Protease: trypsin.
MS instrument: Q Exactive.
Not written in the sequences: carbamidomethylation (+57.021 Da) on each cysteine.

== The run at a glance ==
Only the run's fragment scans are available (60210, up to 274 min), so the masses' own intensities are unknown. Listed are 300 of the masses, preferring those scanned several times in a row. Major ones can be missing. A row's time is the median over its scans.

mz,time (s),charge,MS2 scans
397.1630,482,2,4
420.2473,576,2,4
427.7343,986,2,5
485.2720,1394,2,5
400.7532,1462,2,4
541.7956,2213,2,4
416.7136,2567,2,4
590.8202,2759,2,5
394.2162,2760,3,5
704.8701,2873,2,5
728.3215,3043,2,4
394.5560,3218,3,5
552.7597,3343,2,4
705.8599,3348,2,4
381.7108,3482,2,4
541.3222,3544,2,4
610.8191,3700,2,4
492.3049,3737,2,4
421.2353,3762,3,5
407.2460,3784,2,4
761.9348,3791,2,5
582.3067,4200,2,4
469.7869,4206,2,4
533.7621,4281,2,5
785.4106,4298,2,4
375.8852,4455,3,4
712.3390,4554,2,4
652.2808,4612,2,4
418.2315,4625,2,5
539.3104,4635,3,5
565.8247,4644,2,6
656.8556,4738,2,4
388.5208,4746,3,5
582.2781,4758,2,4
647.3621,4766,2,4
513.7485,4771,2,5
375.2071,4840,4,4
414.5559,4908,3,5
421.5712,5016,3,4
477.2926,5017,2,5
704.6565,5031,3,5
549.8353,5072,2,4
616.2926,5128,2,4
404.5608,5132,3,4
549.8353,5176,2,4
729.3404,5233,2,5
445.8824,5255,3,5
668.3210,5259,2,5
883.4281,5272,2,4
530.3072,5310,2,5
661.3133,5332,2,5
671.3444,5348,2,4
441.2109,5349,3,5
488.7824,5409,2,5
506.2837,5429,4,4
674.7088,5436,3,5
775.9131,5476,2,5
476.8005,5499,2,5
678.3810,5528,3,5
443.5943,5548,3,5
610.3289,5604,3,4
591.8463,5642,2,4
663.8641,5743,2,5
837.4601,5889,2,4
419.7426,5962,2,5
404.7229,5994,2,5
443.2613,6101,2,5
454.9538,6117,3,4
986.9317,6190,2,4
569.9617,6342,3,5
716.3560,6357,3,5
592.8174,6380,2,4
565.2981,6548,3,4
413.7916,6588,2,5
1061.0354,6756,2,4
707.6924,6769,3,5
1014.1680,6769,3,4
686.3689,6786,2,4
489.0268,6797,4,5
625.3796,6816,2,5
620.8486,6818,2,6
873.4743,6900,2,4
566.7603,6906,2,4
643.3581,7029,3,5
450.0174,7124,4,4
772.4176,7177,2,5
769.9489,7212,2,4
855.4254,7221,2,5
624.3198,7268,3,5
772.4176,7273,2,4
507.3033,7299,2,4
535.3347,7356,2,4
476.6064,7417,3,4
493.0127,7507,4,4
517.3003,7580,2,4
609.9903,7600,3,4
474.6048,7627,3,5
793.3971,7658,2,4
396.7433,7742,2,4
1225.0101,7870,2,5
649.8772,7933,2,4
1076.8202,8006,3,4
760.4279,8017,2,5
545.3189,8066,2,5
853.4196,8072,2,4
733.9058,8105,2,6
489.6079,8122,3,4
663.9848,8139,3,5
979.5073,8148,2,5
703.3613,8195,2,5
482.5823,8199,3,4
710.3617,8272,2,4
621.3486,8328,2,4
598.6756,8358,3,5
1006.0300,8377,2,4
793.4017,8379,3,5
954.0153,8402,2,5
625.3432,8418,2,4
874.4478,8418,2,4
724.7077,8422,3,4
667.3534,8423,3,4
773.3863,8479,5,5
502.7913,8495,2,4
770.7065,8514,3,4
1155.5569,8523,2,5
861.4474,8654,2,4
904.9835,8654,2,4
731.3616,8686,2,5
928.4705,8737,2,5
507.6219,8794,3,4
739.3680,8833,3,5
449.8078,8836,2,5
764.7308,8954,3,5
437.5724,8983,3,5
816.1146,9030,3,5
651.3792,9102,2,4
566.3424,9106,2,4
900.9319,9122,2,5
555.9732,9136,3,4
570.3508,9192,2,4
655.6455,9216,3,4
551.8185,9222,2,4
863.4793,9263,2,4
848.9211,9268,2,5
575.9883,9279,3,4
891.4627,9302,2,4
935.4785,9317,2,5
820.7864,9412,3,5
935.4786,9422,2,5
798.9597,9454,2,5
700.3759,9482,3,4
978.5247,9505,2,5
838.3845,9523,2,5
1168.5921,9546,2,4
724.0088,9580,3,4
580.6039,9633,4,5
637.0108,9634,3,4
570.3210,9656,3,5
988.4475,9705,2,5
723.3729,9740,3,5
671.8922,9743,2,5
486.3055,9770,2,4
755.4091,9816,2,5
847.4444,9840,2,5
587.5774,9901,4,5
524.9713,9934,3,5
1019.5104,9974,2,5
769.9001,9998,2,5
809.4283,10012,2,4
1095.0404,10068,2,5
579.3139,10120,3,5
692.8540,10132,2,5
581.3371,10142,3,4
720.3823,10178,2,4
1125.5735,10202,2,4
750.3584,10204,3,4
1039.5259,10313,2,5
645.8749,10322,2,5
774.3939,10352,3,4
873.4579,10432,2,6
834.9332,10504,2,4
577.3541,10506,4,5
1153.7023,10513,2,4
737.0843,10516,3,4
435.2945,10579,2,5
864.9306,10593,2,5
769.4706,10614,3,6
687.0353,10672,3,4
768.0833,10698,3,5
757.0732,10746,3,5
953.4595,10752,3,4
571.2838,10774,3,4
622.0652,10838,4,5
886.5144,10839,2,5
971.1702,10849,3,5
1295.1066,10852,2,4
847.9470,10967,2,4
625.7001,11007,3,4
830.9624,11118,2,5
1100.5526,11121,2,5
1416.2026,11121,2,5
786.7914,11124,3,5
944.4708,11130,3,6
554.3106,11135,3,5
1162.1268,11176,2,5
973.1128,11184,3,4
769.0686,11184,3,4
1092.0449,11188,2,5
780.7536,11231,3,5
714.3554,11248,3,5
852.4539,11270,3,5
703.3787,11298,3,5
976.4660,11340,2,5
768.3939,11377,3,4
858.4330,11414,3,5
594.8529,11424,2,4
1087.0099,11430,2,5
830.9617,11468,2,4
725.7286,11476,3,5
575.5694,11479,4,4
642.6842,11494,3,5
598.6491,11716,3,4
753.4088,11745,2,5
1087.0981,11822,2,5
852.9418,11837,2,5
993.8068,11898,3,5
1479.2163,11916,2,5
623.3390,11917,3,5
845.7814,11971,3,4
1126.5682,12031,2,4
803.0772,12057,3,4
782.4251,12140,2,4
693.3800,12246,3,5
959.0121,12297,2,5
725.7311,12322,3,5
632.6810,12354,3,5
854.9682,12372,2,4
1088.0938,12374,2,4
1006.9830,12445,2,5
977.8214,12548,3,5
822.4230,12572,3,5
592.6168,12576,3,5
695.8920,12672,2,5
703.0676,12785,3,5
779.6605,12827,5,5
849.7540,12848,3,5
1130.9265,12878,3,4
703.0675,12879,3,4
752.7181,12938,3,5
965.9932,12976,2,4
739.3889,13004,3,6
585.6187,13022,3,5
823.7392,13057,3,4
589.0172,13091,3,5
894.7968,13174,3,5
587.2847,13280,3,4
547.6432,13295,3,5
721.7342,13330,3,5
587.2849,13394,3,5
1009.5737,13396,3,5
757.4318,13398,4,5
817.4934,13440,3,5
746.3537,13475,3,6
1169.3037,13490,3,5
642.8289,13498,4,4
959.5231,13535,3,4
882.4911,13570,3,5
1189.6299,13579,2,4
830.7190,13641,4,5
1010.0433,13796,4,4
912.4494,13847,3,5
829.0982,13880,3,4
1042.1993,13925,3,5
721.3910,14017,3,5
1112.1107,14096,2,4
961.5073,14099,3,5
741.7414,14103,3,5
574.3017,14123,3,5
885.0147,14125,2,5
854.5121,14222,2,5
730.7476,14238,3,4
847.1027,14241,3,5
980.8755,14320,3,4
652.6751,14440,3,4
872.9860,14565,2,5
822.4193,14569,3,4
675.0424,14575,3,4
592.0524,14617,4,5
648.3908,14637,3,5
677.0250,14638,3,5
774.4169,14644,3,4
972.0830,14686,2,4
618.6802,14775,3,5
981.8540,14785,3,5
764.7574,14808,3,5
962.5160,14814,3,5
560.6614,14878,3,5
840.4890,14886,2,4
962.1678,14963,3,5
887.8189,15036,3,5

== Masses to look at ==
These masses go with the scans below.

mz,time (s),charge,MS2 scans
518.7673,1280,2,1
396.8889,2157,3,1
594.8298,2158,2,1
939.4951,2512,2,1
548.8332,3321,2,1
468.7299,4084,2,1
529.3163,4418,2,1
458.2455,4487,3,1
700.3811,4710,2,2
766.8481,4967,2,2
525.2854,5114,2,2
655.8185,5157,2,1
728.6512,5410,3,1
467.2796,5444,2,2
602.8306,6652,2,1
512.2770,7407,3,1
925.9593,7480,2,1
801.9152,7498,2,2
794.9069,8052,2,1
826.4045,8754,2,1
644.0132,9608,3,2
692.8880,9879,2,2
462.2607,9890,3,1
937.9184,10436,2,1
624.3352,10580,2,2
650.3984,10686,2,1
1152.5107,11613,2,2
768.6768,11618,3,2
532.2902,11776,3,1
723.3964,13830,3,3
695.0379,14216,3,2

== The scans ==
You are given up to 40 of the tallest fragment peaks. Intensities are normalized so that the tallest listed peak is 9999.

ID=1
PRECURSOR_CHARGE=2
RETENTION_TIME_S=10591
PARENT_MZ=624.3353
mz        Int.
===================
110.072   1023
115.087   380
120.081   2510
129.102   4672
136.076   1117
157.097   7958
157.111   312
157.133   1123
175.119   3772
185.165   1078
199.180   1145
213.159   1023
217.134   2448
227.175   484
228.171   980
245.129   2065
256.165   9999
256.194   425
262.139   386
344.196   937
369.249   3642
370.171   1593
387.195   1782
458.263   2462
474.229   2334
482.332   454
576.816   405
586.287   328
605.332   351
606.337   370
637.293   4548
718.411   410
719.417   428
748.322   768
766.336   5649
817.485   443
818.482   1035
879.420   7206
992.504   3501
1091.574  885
Match: [+43.0058]-LVILEYSPDR (prob. 0.90)
What each peak is:
175.12,y1
387.20,y3
474.23,y4
637.29,y5
766.34,y6
879.42,y7
992.50,y8
1091.57,y9
157.10,b1
256.17,b2
369.25,b3
482.33,b4
370.17,y3-NH3
748.32,y6-H2O
129.10,a1
228.17,a2
185.17,internal VI-CO
199.18,internal IL-CO
213.16,internal VI
227.18,internal IL
136.08,imm. Y

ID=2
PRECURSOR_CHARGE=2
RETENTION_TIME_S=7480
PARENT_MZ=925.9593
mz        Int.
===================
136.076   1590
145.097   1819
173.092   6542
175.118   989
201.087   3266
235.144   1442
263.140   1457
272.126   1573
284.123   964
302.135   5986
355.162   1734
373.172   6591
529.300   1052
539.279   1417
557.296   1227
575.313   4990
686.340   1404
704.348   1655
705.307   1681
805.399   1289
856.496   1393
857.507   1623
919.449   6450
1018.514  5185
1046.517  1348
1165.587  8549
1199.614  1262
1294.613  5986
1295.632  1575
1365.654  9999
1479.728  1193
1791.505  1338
Match: SAE[+14.0157]ALAEFVNTEGGTNVK (prob. 0.40) / anything else (prob. 0.60)
What each peak is:
575.31,y6
704.35,y7
805.40,y8
919.45,y9
1018.51,y10
1165.59,y11
1294.61,y12
1365.65,y13
302.14,b3
373.17,b4
557.30,b6
686.34,b7
1046.52,b10
284.12,b3-H2O
355.16,b4-H2O
539.28,b6-H2O
529.30,a6
173.09,internal AE-CO
201.09,internal AE

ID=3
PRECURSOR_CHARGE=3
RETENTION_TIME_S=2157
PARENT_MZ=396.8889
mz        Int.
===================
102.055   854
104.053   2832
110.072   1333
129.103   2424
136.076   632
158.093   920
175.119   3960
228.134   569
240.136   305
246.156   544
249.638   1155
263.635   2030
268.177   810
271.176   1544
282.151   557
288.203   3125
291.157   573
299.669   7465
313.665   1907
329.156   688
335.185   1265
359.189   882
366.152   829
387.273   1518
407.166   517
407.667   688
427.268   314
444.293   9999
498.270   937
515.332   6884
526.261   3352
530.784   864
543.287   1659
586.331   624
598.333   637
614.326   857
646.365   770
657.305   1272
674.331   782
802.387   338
Match: KREEMAGVLR (prob. 0.98)
What each peak is:
175.12,y1
288.20,y2
387.27,y3
444.29,y4
515.33,y5
646.37,y6
530.78,y9(2+)
543.29,b4
674.33,b5
802.39,b7
158.09,y1-NH3
271.18,y2-NH3
427.27,y4-NH3
268.18,b2-NH3
526.26,b4-NH3
263.64,b4-NH3(2+)
657.31,b5-NH3
329.16,b5-NH3(2+)
228.13,internal AGV
102.06,imm. E
104.05,imm. M

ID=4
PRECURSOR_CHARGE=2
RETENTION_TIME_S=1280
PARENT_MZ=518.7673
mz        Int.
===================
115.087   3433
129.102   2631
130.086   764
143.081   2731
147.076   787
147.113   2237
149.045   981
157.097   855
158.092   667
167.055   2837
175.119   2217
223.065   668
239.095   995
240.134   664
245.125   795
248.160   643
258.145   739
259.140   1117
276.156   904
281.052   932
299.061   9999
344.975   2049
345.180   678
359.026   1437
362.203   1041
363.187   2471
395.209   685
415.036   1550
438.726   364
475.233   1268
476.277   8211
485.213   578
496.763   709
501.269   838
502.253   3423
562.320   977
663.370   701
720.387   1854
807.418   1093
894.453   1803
Match: AASSGTSLNTK (prob. 0.99)
What each peak is:
147.11,y1
248.16,y2
362.20,y3
562.32,y5
663.37,y6
720.39,y7
807.42,y8
894.45,y9
143.08,b2
129.10,y1-H2O
130.09,y1-NH3
345.18,y3-NH3
395.21,y8-H2O(2+)
438.73,y9-H2O(2+)
115.09,a2

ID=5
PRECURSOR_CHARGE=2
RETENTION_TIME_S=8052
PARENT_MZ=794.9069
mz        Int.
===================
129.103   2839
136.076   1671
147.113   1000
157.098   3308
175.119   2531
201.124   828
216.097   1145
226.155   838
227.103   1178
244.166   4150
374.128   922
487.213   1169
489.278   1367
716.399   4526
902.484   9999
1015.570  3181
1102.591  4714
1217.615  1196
Match: VGDSQSIWNINSLR (prob. 0.99)
What each peak is:
175.12,y1
489.28,y4
716.40,y6
902.48,y7
1015.57,y8
1102.59,y9
157.10,b2
487.21,b5
129.10,a2
201.12,internal SI
216.10,internal SQ

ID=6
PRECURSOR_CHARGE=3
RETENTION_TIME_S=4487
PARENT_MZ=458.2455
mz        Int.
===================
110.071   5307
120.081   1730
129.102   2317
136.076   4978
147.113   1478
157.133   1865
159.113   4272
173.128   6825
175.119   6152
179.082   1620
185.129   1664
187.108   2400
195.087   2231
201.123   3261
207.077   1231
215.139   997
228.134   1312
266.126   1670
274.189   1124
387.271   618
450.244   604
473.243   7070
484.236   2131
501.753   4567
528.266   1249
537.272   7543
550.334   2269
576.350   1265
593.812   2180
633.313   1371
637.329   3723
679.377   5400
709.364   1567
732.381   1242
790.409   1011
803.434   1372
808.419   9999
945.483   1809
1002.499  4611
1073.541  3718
Match: VSLAGHEEYIVR (prob. 0.99)
What each peak is:
175.12,y1
274.19,y2
387.27,y3
550.33,y4
679.38,y5
808.42,y6
945.48,y7
473.24,y7(2+)
1002.50,y8
501.75,y8(2+)
1073.54,y9
537.27,y9(2+)
593.81,y10(2+)
637.33,y11(2+)
187.11,b2
790.41,y6-H2O
528.27,y9-H2O(2+)
159.11,a2
157.13,internal LA-CO
173.13,internal SL-CO
185.13,internal LA
195.09,internal GH
201.12,internal SL
266.13,internal AGH
110.07,imm. H
136.08,imm. Y

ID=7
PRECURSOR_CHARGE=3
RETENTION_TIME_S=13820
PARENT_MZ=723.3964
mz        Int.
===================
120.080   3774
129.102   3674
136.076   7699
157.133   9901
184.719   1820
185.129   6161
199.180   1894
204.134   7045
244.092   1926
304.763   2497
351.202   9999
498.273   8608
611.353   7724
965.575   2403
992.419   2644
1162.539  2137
Match: AIAGAGVLSGYDQLQILFFGK (prob. 0.90)
What each peak is:
204.13,y2
351.20,y3
498.27,y4
611.35,y5
965.58,y8
185.13,b2
129.10,y1-H2O
157.13,a2
244.09,internal DQ
120.08,imm. F
136.08,imm. Y

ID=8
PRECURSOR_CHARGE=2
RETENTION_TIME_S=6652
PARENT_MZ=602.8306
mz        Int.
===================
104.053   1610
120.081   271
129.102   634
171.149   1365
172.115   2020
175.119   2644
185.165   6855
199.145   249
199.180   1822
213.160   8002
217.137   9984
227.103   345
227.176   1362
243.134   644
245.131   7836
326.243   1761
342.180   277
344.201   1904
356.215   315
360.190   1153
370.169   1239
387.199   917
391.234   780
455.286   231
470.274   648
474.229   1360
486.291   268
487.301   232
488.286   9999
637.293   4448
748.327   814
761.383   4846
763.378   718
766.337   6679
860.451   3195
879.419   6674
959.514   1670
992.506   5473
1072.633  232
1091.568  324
Compared with scan 1, the neutral mass is about 43.01 Da lighter. Recurring here: scan 1's y1, y3, y4, y5, y6, y7, y8 and y9. Moved by the same mass: scan 1's b2 to 213.16, b3 to 326.24.
Match: LVILEYSPDR (prob. 0.99)
What each peak is:
175.12,y1
387.20,y3
474.23,y4
637.29,y5
766.34,y6
879.42,y7
992.51,y8
1091.57,y9
213.16,b2
326.24,b3
370.17,y3-NH3
748.33,y6-H2O
185.17,a2
199.18,internal IL-CO
227.18,internal IL
243.13,internal LE
356.22,internal ILE
455.29,internal VILE

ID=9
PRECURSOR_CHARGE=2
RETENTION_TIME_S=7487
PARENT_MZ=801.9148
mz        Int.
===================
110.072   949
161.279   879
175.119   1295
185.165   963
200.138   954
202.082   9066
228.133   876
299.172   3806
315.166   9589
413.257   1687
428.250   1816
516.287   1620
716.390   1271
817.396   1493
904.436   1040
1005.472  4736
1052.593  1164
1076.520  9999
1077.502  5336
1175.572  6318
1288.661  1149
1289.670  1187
Match: SNLLVATSWDNQVR (prob. 0.99)
What each peak is:
175.12,y1
516.29,y4
817.40,y6
904.44,y7
1005.47,y8
1076.52,y9
1175.57,y10
1288.66,y11
202.08,b2
315.17,b3
428.25,b4
200.14,internal NL-CO
228.13,internal NL
1289.67,y11 isotope

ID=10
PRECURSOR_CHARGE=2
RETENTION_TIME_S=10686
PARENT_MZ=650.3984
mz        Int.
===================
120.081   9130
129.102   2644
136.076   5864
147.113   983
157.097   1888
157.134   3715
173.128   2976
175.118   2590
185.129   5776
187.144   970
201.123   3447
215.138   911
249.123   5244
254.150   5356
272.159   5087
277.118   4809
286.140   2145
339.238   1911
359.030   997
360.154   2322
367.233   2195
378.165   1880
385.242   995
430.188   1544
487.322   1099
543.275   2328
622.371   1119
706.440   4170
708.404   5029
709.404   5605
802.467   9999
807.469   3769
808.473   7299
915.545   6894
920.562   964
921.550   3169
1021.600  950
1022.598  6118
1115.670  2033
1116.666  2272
Match: LASLISLDNIIK (prob. 0.99)
What each peak is:
147.11,y1
487.32,y4
802.47,y7
915.55,y8
1115.67,y10
185.13,b2
272.16,b3
385.24,b4
129.10,y1-H2O
254.15,b3-H2O
367.23,b4-H2O
1022.60,b10-H2O
157.13,a2
1116.67,y10 isotope

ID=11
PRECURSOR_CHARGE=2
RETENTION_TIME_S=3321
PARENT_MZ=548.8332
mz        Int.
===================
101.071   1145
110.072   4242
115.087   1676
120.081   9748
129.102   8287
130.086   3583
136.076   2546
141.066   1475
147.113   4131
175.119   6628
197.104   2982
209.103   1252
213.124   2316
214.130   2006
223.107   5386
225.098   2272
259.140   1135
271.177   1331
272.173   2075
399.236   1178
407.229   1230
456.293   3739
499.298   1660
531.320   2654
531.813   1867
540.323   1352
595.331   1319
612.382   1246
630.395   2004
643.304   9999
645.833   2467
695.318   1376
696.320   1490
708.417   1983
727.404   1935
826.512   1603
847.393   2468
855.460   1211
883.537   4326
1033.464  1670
Match: GRGPVQILTR (prob. 0.99)
What each peak is:
175.12,y1
630.40,y5
826.51,y7
883.54,y8
214.13,b2
595.33,b6
708.42,b7
259.14,y2-NH3
612.38,y5-H2O
197.10,b2-NH3
540.32,precursor-NH3(2+)
101.07,imm. Q

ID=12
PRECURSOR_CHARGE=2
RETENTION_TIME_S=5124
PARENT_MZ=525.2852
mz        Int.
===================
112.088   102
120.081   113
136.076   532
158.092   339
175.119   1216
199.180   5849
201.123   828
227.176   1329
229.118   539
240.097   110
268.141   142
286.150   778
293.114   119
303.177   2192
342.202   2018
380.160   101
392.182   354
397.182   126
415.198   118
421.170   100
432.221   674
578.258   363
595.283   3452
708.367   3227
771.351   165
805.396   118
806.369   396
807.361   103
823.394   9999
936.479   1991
Match: LLDIYEQR (prob. 0.99)
What each peak is:
175.12,y1
303.18,y2
432.22,y3
595.28,y4
708.37,y5
823.39,y6
936.48,y7
227.18,b2
342.20,b3
158.09,y1-NH3
286.15,y2-NH3
415.20,y3-NH3
578.26,y4-NH3
806.37,y6-NH3
199.18,a2
201.12,internal LD-CO
229.12,internal LD
293.11,internal YE
392.18,internal DIY
421.17,internal YEQ
112.09,imm. R-NH3
136.08,imm. Y

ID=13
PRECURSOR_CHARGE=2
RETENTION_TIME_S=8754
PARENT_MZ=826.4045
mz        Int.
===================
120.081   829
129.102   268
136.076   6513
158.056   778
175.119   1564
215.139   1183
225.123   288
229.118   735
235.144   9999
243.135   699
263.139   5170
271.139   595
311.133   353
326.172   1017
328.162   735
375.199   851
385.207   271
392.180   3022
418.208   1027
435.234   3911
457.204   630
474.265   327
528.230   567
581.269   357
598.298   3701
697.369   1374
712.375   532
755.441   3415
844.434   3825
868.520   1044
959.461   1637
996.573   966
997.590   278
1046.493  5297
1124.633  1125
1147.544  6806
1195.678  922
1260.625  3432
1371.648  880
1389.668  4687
Match: YVELTADYVYPYR (prob. 0.99)
What each peak is:
175.12,y1
435.23,y3
598.30,y4
697.37,y5
1046.49,y8
1147.54,y9
1260.63,y10
1389.67,y11
263.14,b2
392.18,b3
418.21,y3-NH3
581.27,y4-NH3
1371.65,y11-H2O
235.14,a2
215.14,internal LT
225.12,internal EL-H2O
229.12,internal VE
243.14,internal EL
136.08,imm. Y

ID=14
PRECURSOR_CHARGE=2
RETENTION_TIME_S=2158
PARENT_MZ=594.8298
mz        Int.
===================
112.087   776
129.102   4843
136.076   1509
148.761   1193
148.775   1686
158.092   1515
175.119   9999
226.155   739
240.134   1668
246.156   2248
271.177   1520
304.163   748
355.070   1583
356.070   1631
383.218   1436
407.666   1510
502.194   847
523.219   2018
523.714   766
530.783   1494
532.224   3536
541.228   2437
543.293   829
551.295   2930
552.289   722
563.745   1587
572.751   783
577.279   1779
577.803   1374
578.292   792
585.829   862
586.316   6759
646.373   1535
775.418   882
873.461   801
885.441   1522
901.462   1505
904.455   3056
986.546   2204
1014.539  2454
Same neutral mass as scan 3, in a different charge state and at about the same time. Shared peaks include that scan's b4, y1, y6 and y9(2+).
Match: KREEMAGVLR (prob. 0.98)
What each peak is:
175.12,y1
646.37,y6
775.42,y7
904.46,y8
530.78,y9(2+)
543.29,b4
901.46,b8
1014.54,b9
158.09,y1-NH3
271.18,y2-NH3
873.46,a8
986.55,a9
585.83,precursor-H2O(2+)
586.32,precursor-NH3(2+)
112.09,imm. R-NH3

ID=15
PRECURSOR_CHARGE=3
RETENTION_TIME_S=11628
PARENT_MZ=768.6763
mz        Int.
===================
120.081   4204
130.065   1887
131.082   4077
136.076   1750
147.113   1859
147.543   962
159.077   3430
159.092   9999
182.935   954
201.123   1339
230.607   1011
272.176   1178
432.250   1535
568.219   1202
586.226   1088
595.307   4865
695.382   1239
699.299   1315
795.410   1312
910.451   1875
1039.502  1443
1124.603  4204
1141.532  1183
Match: SADGSWLWCTTEDTVYDAVK (prob. 0.90)
What each peak is:
147.11,y1
432.25,y4
595.31,y5
795.41,y7
910.45,y8
1039.50,y9
159.08,b2
586.23,b6-H2O
699.30,b7-H2O
131.08,a2
201.12,internal TV
136.08,imm. Y
159.09,imm. W

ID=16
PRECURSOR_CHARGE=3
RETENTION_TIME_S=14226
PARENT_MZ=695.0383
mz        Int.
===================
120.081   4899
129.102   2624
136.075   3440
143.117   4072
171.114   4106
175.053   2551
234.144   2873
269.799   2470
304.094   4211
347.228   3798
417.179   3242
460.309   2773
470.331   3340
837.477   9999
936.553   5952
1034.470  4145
Match: VAAFSDTVNELVYDVLISK (prob. 0.90)
What each peak is:
234.14,y2
347.23,y3
460.31,y4
837.48,y7
936.55,y8
171.11,b2
1034.47,b10
129.10,y1-H2O
143.12,a2
120.08,imm. F
136.08,imm. Y

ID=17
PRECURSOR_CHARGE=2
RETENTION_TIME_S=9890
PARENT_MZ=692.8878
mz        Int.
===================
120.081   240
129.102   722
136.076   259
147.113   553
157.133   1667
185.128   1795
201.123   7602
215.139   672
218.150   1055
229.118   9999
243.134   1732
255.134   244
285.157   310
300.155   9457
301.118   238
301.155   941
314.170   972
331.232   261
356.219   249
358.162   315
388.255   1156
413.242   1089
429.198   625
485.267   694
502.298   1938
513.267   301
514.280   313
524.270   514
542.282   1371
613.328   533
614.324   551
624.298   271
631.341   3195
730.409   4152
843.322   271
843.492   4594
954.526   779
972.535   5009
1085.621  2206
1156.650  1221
Match: DLALELVENGLAK (prob. 0.99)
What each peak is:
147.11,y1
218.15,y2
331.23,y3
388.26,y4
502.30,y5
631.34,y6
730.41,y7
843.49,y8
972.54,y9
1085.62,y10
1156.65,y11
229.12,b2
300.16,b3
413.24,b4
542.28,b5
129.10,y1-H2O
485.27,y5-NH3
613.33,y6-H2O
954.53,y9-H2O
524.27,b5-H2O
201.12,a2
157.13,internal LA-CO
185.13,internal LA
215.14,internal LE-CO
243.13,internal LE
285.16,internal NGL
314.17,internal ALE
356.22,internal LEL

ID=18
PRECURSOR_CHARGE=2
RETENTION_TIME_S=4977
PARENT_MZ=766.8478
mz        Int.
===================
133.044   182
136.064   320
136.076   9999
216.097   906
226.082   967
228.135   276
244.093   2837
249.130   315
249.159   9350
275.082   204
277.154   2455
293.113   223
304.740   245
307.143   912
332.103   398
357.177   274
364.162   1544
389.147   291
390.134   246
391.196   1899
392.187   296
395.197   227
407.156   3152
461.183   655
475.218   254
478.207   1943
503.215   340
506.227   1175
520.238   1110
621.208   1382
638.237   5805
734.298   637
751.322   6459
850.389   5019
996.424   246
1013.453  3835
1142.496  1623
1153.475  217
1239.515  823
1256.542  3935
Match: YINEYVICNGCK (prob. 0.99)
What each peak is:
307.14,y2
364.16,y3
478.21,y4
638.24,y5
751.32,y6
850.39,y7
1013.45,y8
1142.50,y9
1256.54,y10
277.15,b2
391.20,b3
520.24,b4
461.18,y4-NH3
621.21,y5-NH3
734.30,y6-NH3
996.42,y8-NH3
1239.52,y10-NH3
503.22,b4-NH3
249.16,a2
216.10,internal NE-CO
226.08,internal NE-H2O
228.14,internal IN
244.09,internal NE
275.08,internal CN
293.11,internal EY
332.10,internal CNG
357.18,internal INE
389.15,internal NEY-H2O
407.16,internal NEY
506.23,internal NEYV
133.04,imm. C(cam)
136.08,imm. Y

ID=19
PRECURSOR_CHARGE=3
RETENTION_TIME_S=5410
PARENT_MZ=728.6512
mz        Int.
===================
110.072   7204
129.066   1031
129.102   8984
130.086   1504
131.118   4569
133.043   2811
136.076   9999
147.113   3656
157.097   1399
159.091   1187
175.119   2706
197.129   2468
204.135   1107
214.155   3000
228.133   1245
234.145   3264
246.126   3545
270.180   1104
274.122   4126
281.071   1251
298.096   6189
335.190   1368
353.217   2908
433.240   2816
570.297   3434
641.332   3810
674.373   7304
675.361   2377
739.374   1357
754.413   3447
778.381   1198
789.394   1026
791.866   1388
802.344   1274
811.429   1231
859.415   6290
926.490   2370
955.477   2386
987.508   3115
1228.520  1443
Match: CHNGVCIGCEWHPLETSK (prob. 0.90)
What each peak is:
147.11,y1
234.15,y2
335.19,y3
674.37,y6
811.43,y7
298.10,b2
129.10,y1-H2O
130.09,y1-NH3
133.04,a1
110.07,imm. H
159.09,imm. W

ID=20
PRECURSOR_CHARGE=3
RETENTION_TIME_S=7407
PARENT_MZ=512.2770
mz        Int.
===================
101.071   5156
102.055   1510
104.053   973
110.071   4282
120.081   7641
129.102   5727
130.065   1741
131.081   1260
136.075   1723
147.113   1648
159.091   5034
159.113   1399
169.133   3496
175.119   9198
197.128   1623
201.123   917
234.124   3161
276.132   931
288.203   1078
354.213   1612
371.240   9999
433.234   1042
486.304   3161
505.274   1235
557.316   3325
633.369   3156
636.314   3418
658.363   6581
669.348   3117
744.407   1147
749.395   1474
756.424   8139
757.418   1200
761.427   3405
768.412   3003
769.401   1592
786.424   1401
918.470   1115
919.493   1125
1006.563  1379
Match: KQFTMLQTWPVR (prob. 0.99)
What each peak is:
175.12,y1
371.24,y3
557.32,y4
658.36,y5
786.42,y6
505.27,b4
636.31,b5
749.40,b6
354.21,y3-NH3
768.41,y6-H2O
769.40,y6-NH3
120.08,b2-H2O(2+)
169.13,internal PV-CO
197.13,internal PV
276.13,internal QF
101.07,imm. Q
104.05,imm. M
159.09,imm. W

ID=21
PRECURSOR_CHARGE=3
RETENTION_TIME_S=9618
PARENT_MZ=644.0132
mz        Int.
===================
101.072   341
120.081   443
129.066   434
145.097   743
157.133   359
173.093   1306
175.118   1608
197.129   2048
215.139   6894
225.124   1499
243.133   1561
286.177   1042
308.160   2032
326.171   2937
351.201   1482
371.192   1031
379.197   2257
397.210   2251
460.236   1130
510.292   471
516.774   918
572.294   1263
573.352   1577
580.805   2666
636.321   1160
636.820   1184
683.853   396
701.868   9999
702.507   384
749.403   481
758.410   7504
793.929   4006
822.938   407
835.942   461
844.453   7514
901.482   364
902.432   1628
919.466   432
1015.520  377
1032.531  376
Match: ELTALLEQISGSDELRR (prob. 0.99)
What each peak is:
175.12,y1
573.35,y4
919.47,y8
460.24,y8(2+)
1032.53,y9
516.77,y9(2+)
580.81,y10(2+)
701.87,y12(2+)
758.41,y13(2+)
793.93,y14(2+)
844.45,y15(2+)
243.13,b2
379.20,y6-H2O(2+)
902.43,y8-NH3
1015.52,y9-NH3
572.29,y10-NH3(2+)
636.32,y11-H2O(2+)
636.82,y11-NH3(2+)
749.40,y13-H2O(2+)
835.94,y15-NH3(2+)
225.12,b2-H2O
326.17,b3-H2O
397.21,b4-H2O
510.29,b5-H2O
215.14,a2
145.10,internal TA-CO
173.09,internal TA
286.18,internal LTA
371.19,internal LEQ
101.07,imm. Q

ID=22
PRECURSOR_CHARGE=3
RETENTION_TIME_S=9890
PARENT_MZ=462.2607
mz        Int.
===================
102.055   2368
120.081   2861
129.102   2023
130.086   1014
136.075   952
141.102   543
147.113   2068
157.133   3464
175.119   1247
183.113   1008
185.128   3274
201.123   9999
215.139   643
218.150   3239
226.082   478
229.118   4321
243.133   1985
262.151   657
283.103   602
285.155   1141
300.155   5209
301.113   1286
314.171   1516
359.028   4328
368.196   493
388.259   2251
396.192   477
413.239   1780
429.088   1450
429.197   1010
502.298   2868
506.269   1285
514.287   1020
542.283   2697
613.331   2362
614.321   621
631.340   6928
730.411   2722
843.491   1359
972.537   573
Same neutral mass as scan 17, at another charge and at about the same time. The peaks in common include that scan's y1, y2, y4, y5, y6, y7, y8 and y9.
Match: DLALELVENGLAK (prob. 0.99)
What each peak is:
147.11,y1
218.15,y2
388.26,y4
502.30,y5
631.34,y6
730.41,y7
843.49,y8
972.54,y9
229.12,b2
300.16,b3
413.24,b4
542.28,b5
129.10,y1-H2O
130.09,y1-NH3
613.33,y6-H2O
614.32,y6-NH3
201.12,a2
514.29,a5
157.13,internal LA-CO
185.13,internal LA
215.14,internal LE-CO
243.13,internal LE
283.10,internal ENG-H2O
285.16,internal NGL
301.11,internal ENG
314.17,internal ALE
102.06,imm. E

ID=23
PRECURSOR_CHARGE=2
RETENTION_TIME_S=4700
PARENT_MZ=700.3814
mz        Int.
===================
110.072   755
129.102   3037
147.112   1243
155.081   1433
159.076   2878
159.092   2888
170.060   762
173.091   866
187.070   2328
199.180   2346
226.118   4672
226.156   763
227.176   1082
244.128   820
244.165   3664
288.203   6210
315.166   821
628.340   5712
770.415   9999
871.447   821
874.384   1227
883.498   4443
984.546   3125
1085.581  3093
Match: no peptide assigned

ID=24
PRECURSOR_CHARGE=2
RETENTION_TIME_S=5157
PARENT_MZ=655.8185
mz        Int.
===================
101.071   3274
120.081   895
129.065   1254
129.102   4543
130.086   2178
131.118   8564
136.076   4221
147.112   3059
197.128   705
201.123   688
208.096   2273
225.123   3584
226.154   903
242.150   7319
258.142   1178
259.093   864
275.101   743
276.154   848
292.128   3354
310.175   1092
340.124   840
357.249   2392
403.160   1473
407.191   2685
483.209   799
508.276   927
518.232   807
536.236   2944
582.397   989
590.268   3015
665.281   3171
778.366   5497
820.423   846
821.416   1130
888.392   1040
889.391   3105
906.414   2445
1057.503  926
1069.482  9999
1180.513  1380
Match: IQYQLEEMEK (prob. 0.99)
What each peak is:
147.11,y1
276.15,y2
407.19,y3
536.24,y4
665.28,y5
778.37,y6
906.41,y7
1069.48,y8
242.15,b2
129.10,y1-H2O
130.09,y1-NH3
258.14,y2-H2O
518.23,y4-H2O
889.39,y7-NH3
1180.51,y9-NH3
590.27,y9-H2O(2+)
225.12,b2-NH3
259.09,internal EE
292.13,internal QY
101.07,imm. Q
136.08,imm. Y

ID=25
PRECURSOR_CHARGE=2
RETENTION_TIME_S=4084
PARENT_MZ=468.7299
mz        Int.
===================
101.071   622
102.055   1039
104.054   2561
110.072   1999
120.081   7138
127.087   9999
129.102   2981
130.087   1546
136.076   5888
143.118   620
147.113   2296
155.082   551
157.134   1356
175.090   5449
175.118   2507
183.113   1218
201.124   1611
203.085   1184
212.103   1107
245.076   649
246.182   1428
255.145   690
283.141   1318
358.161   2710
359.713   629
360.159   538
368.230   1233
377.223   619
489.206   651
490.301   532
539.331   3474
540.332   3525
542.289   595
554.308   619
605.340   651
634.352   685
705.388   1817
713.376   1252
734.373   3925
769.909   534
Match: AMEDIMVK (prob. 0.99)
What each peak is:
147.11,y1
246.18,y2
377.22,y3
605.34,y5
734.37,y6
203.09,b2
129.10,y1-H2O
130.09,y1-NH3
175.09,a2
358.16,internal EDI
360.16,internal DIM
489.21,internal MEDI
102.06,imm. E
104.05,imm. M

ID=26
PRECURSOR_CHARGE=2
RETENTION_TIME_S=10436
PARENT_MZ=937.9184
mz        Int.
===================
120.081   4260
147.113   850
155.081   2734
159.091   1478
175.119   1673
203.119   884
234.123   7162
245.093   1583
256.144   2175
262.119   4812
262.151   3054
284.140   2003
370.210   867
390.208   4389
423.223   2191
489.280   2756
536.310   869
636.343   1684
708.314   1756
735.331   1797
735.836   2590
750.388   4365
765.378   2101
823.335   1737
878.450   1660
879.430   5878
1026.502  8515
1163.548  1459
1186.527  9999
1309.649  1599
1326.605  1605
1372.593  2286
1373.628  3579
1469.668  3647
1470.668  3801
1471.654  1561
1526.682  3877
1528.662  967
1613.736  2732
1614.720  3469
Match: NFSGPWCFENFVQSR (prob. 0.99)
What each peak is:
175.12,y1
262.15,y2
390.21,y3
489.28,y4
636.34,y5
750.39,y6
879.43,y7
1026.50,y8
1186.53,y9
1372.59,y10
1469.67,y11
735.33,y11(2+)
1526.68,y12
1613.74,y13
262.12,b2
245.09,b2-NH3
234.12,a2
155.08,internal GP
256.14,internal PW-CO
284.14,internal PW
120.08,imm. F
159.09,imm. W
735.84,y11(2+) isotope
1470.67,y11 isotope

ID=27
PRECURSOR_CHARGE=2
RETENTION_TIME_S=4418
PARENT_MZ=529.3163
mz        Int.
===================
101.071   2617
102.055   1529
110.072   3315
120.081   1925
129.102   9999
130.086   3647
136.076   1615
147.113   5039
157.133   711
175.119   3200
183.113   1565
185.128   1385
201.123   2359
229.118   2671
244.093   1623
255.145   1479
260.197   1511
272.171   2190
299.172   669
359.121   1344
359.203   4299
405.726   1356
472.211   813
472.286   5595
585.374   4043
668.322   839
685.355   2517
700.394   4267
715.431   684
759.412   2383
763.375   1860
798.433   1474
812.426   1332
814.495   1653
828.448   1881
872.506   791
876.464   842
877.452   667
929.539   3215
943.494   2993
Match: KDVNLDLIK (prob. 0.99)
What each peak is:
147.11,y1
260.20,y2
715.43,y6
814.50,y7
929.54,y8
685.36,b6
798.43,b7
129.10,y1-H2O
130.09,y1-NH3
668.32,b6-NH3

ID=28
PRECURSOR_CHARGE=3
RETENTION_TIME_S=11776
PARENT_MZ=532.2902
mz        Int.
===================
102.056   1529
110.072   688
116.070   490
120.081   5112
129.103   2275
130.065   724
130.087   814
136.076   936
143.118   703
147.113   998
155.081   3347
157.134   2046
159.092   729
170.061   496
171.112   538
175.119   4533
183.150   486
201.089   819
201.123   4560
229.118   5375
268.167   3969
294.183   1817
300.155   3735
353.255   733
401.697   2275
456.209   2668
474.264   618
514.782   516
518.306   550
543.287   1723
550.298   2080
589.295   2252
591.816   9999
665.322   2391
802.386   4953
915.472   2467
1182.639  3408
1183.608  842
Match: VEAIPGLLHDLFDR (prob. 0.99)
What each peak is:
175.12,y1
550.30,y4
665.32,y5
802.39,y6
401.70,y6(2+)
915.47,y7
514.78,y8(2+)
543.29,y9(2+)
1182.64,y10
591.82,y10(2+)
229.12,b2
300.16,b3
201.12,a2
143.12,internal GL-CO
155.08,internal PG
171.11,internal GL
201.09,internal EA
268.17,internal IPG
518.31,internal PGLLH
102.06,imm. E
110.07,imm. H
120.08,imm. F

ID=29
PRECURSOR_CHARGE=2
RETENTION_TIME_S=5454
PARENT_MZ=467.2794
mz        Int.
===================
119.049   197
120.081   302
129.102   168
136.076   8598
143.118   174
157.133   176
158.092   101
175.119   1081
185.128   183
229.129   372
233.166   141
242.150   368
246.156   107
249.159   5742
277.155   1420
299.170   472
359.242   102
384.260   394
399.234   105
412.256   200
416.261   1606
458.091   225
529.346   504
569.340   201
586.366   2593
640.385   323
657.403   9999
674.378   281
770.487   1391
Match: YLAGLGIAR (prob. 0.99)
What each peak is:
175.12,y1
246.16,y2
359.24,y3
416.26,y4
529.35,y5
586.37,y6
657.40,y7
770.49,y8
277.16,b2
158.09,y1-NH3
229.13,y2-NH3
399.23,y4-NH3
569.34,y6-NH3
249.16,a2
157.13,internal LA-CO
185.13,internal LA
242.15,internal LAG
299.17,internal AGLG
136.08,imm. Y

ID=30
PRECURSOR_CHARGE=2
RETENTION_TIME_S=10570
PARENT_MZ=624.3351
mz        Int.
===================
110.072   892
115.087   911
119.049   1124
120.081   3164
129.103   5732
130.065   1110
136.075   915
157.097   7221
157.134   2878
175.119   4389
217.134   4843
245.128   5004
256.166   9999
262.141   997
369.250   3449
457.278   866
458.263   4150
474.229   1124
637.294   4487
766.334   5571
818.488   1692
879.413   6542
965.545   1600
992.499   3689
Same precursor as scan 1 and at about the same time. Shared peaks include scan 1's b2, b3, y1, y4, y5, y6, y7 and y8.
Match: [+43.0058]-LVILEYSPDR (prob. 0.85) / anything else (prob. 0.15)
What each peak is:
175.12,y1
474.23,y4
637.29,y5
766.33,y6
879.41,y7
992.50,y8
157.10,b1
256.17,b2
369.25,b3
129.10,a1
136.08,imm. Y

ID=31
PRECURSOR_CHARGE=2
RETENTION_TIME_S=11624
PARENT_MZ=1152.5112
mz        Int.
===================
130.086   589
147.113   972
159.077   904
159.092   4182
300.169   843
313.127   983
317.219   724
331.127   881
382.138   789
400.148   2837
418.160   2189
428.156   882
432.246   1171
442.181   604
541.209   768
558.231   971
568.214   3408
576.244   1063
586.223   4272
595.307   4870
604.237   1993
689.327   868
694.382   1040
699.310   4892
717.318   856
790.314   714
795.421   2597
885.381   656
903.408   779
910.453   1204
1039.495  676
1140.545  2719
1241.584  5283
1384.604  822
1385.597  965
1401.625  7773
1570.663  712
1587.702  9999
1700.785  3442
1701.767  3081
The same neutral mass as scan 15, in a different charge state and at about the same time. Shared peaks include that scan's b2, y1, y4, y5, y7, y8 and y9.
Match: SADGSWLWCTTEDTVYDAVK (prob. 0.99)
What each peak is:
147.11,y1
317.22,y3
432.25,y4
595.31,y5
694.38,y6
795.42,y7
910.45,y8
1039.50,y9
1140.55,y10
1241.58,y11
1401.63,y12
1587.70,y13
1700.79,y14
159.08,b2
331.13,b4
418.16,b5
604.24,b6
717.32,b7
903.41,b8
130.09,y1-NH3
1384.60,y12-NH3
1570.66,y13-NH3
400.15,b5-H2O
586.22,b6-H2O
699.31,b7-H2O
885.38,b8-H2O
576.24,a6
689.33,a7
300.17,internal WL
159.09,imm. W
1385.60,y12-NH3 isotope

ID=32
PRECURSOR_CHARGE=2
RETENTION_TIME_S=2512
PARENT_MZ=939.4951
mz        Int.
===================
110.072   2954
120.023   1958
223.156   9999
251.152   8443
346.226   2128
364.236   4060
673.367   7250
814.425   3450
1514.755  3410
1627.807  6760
Match: HIILENNENKPVTNSR (prob. 0.60) / anything else (prob. 0.40)
What each peak is:
673.37,y6
1514.76,y13
814.43,y14(2+)
251.15,b2
364.24,b3
346.23,b3-H2O
223.16,a2
110.07,imm. H

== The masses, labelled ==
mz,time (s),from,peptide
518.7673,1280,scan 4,AASSGTSLNTK
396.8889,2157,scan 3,KREEMAGVLR
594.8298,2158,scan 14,KREEMAGVLR
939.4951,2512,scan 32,HIILENNENKPVTNSR (uncertain)
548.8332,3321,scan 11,GRGPVQILTR
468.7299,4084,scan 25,AMEDIMVK
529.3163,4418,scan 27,KDVNLDLIK
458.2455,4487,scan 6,VSLAGHEEYIVR
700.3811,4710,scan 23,unlabelled
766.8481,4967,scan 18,YINEYVICNGCK
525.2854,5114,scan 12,LLDIYEQR
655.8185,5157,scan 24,IQYQLEEMEK
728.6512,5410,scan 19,CHNGVCIGCEWHPLETSK
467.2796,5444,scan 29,YLAGLGIAR
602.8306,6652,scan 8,LVILEYSPDR
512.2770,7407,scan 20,KQFTMLQTWPVR
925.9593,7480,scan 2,SAE[+14.0157]ALAEFVNTEGGTNVK (only a guess)
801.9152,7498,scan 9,SNLLVATSWDNQVR
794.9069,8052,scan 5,VGDSQSIWNINSLR
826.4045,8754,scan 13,YVELTADYVYPYR
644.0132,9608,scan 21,ELTALLEQISGSDELRR
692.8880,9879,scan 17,DLALELVENGLAK
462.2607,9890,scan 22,DLALELVENGLAK
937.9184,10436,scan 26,NFSGPWCFENFVQSR
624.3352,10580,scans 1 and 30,[+43.0058]-LVILEYSPDR
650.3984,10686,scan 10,LASLISLDNIIK
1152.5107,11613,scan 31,SADGSWLWCTTEDTVYDAVK
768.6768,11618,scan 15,SADGSWLWCTTEDTVYDAVK
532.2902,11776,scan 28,VEAIPGLLHDLFDR
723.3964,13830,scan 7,AIAGAGVLSGYDQLQILFFGK
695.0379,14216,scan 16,VAAFSDTVNELVYDVLISK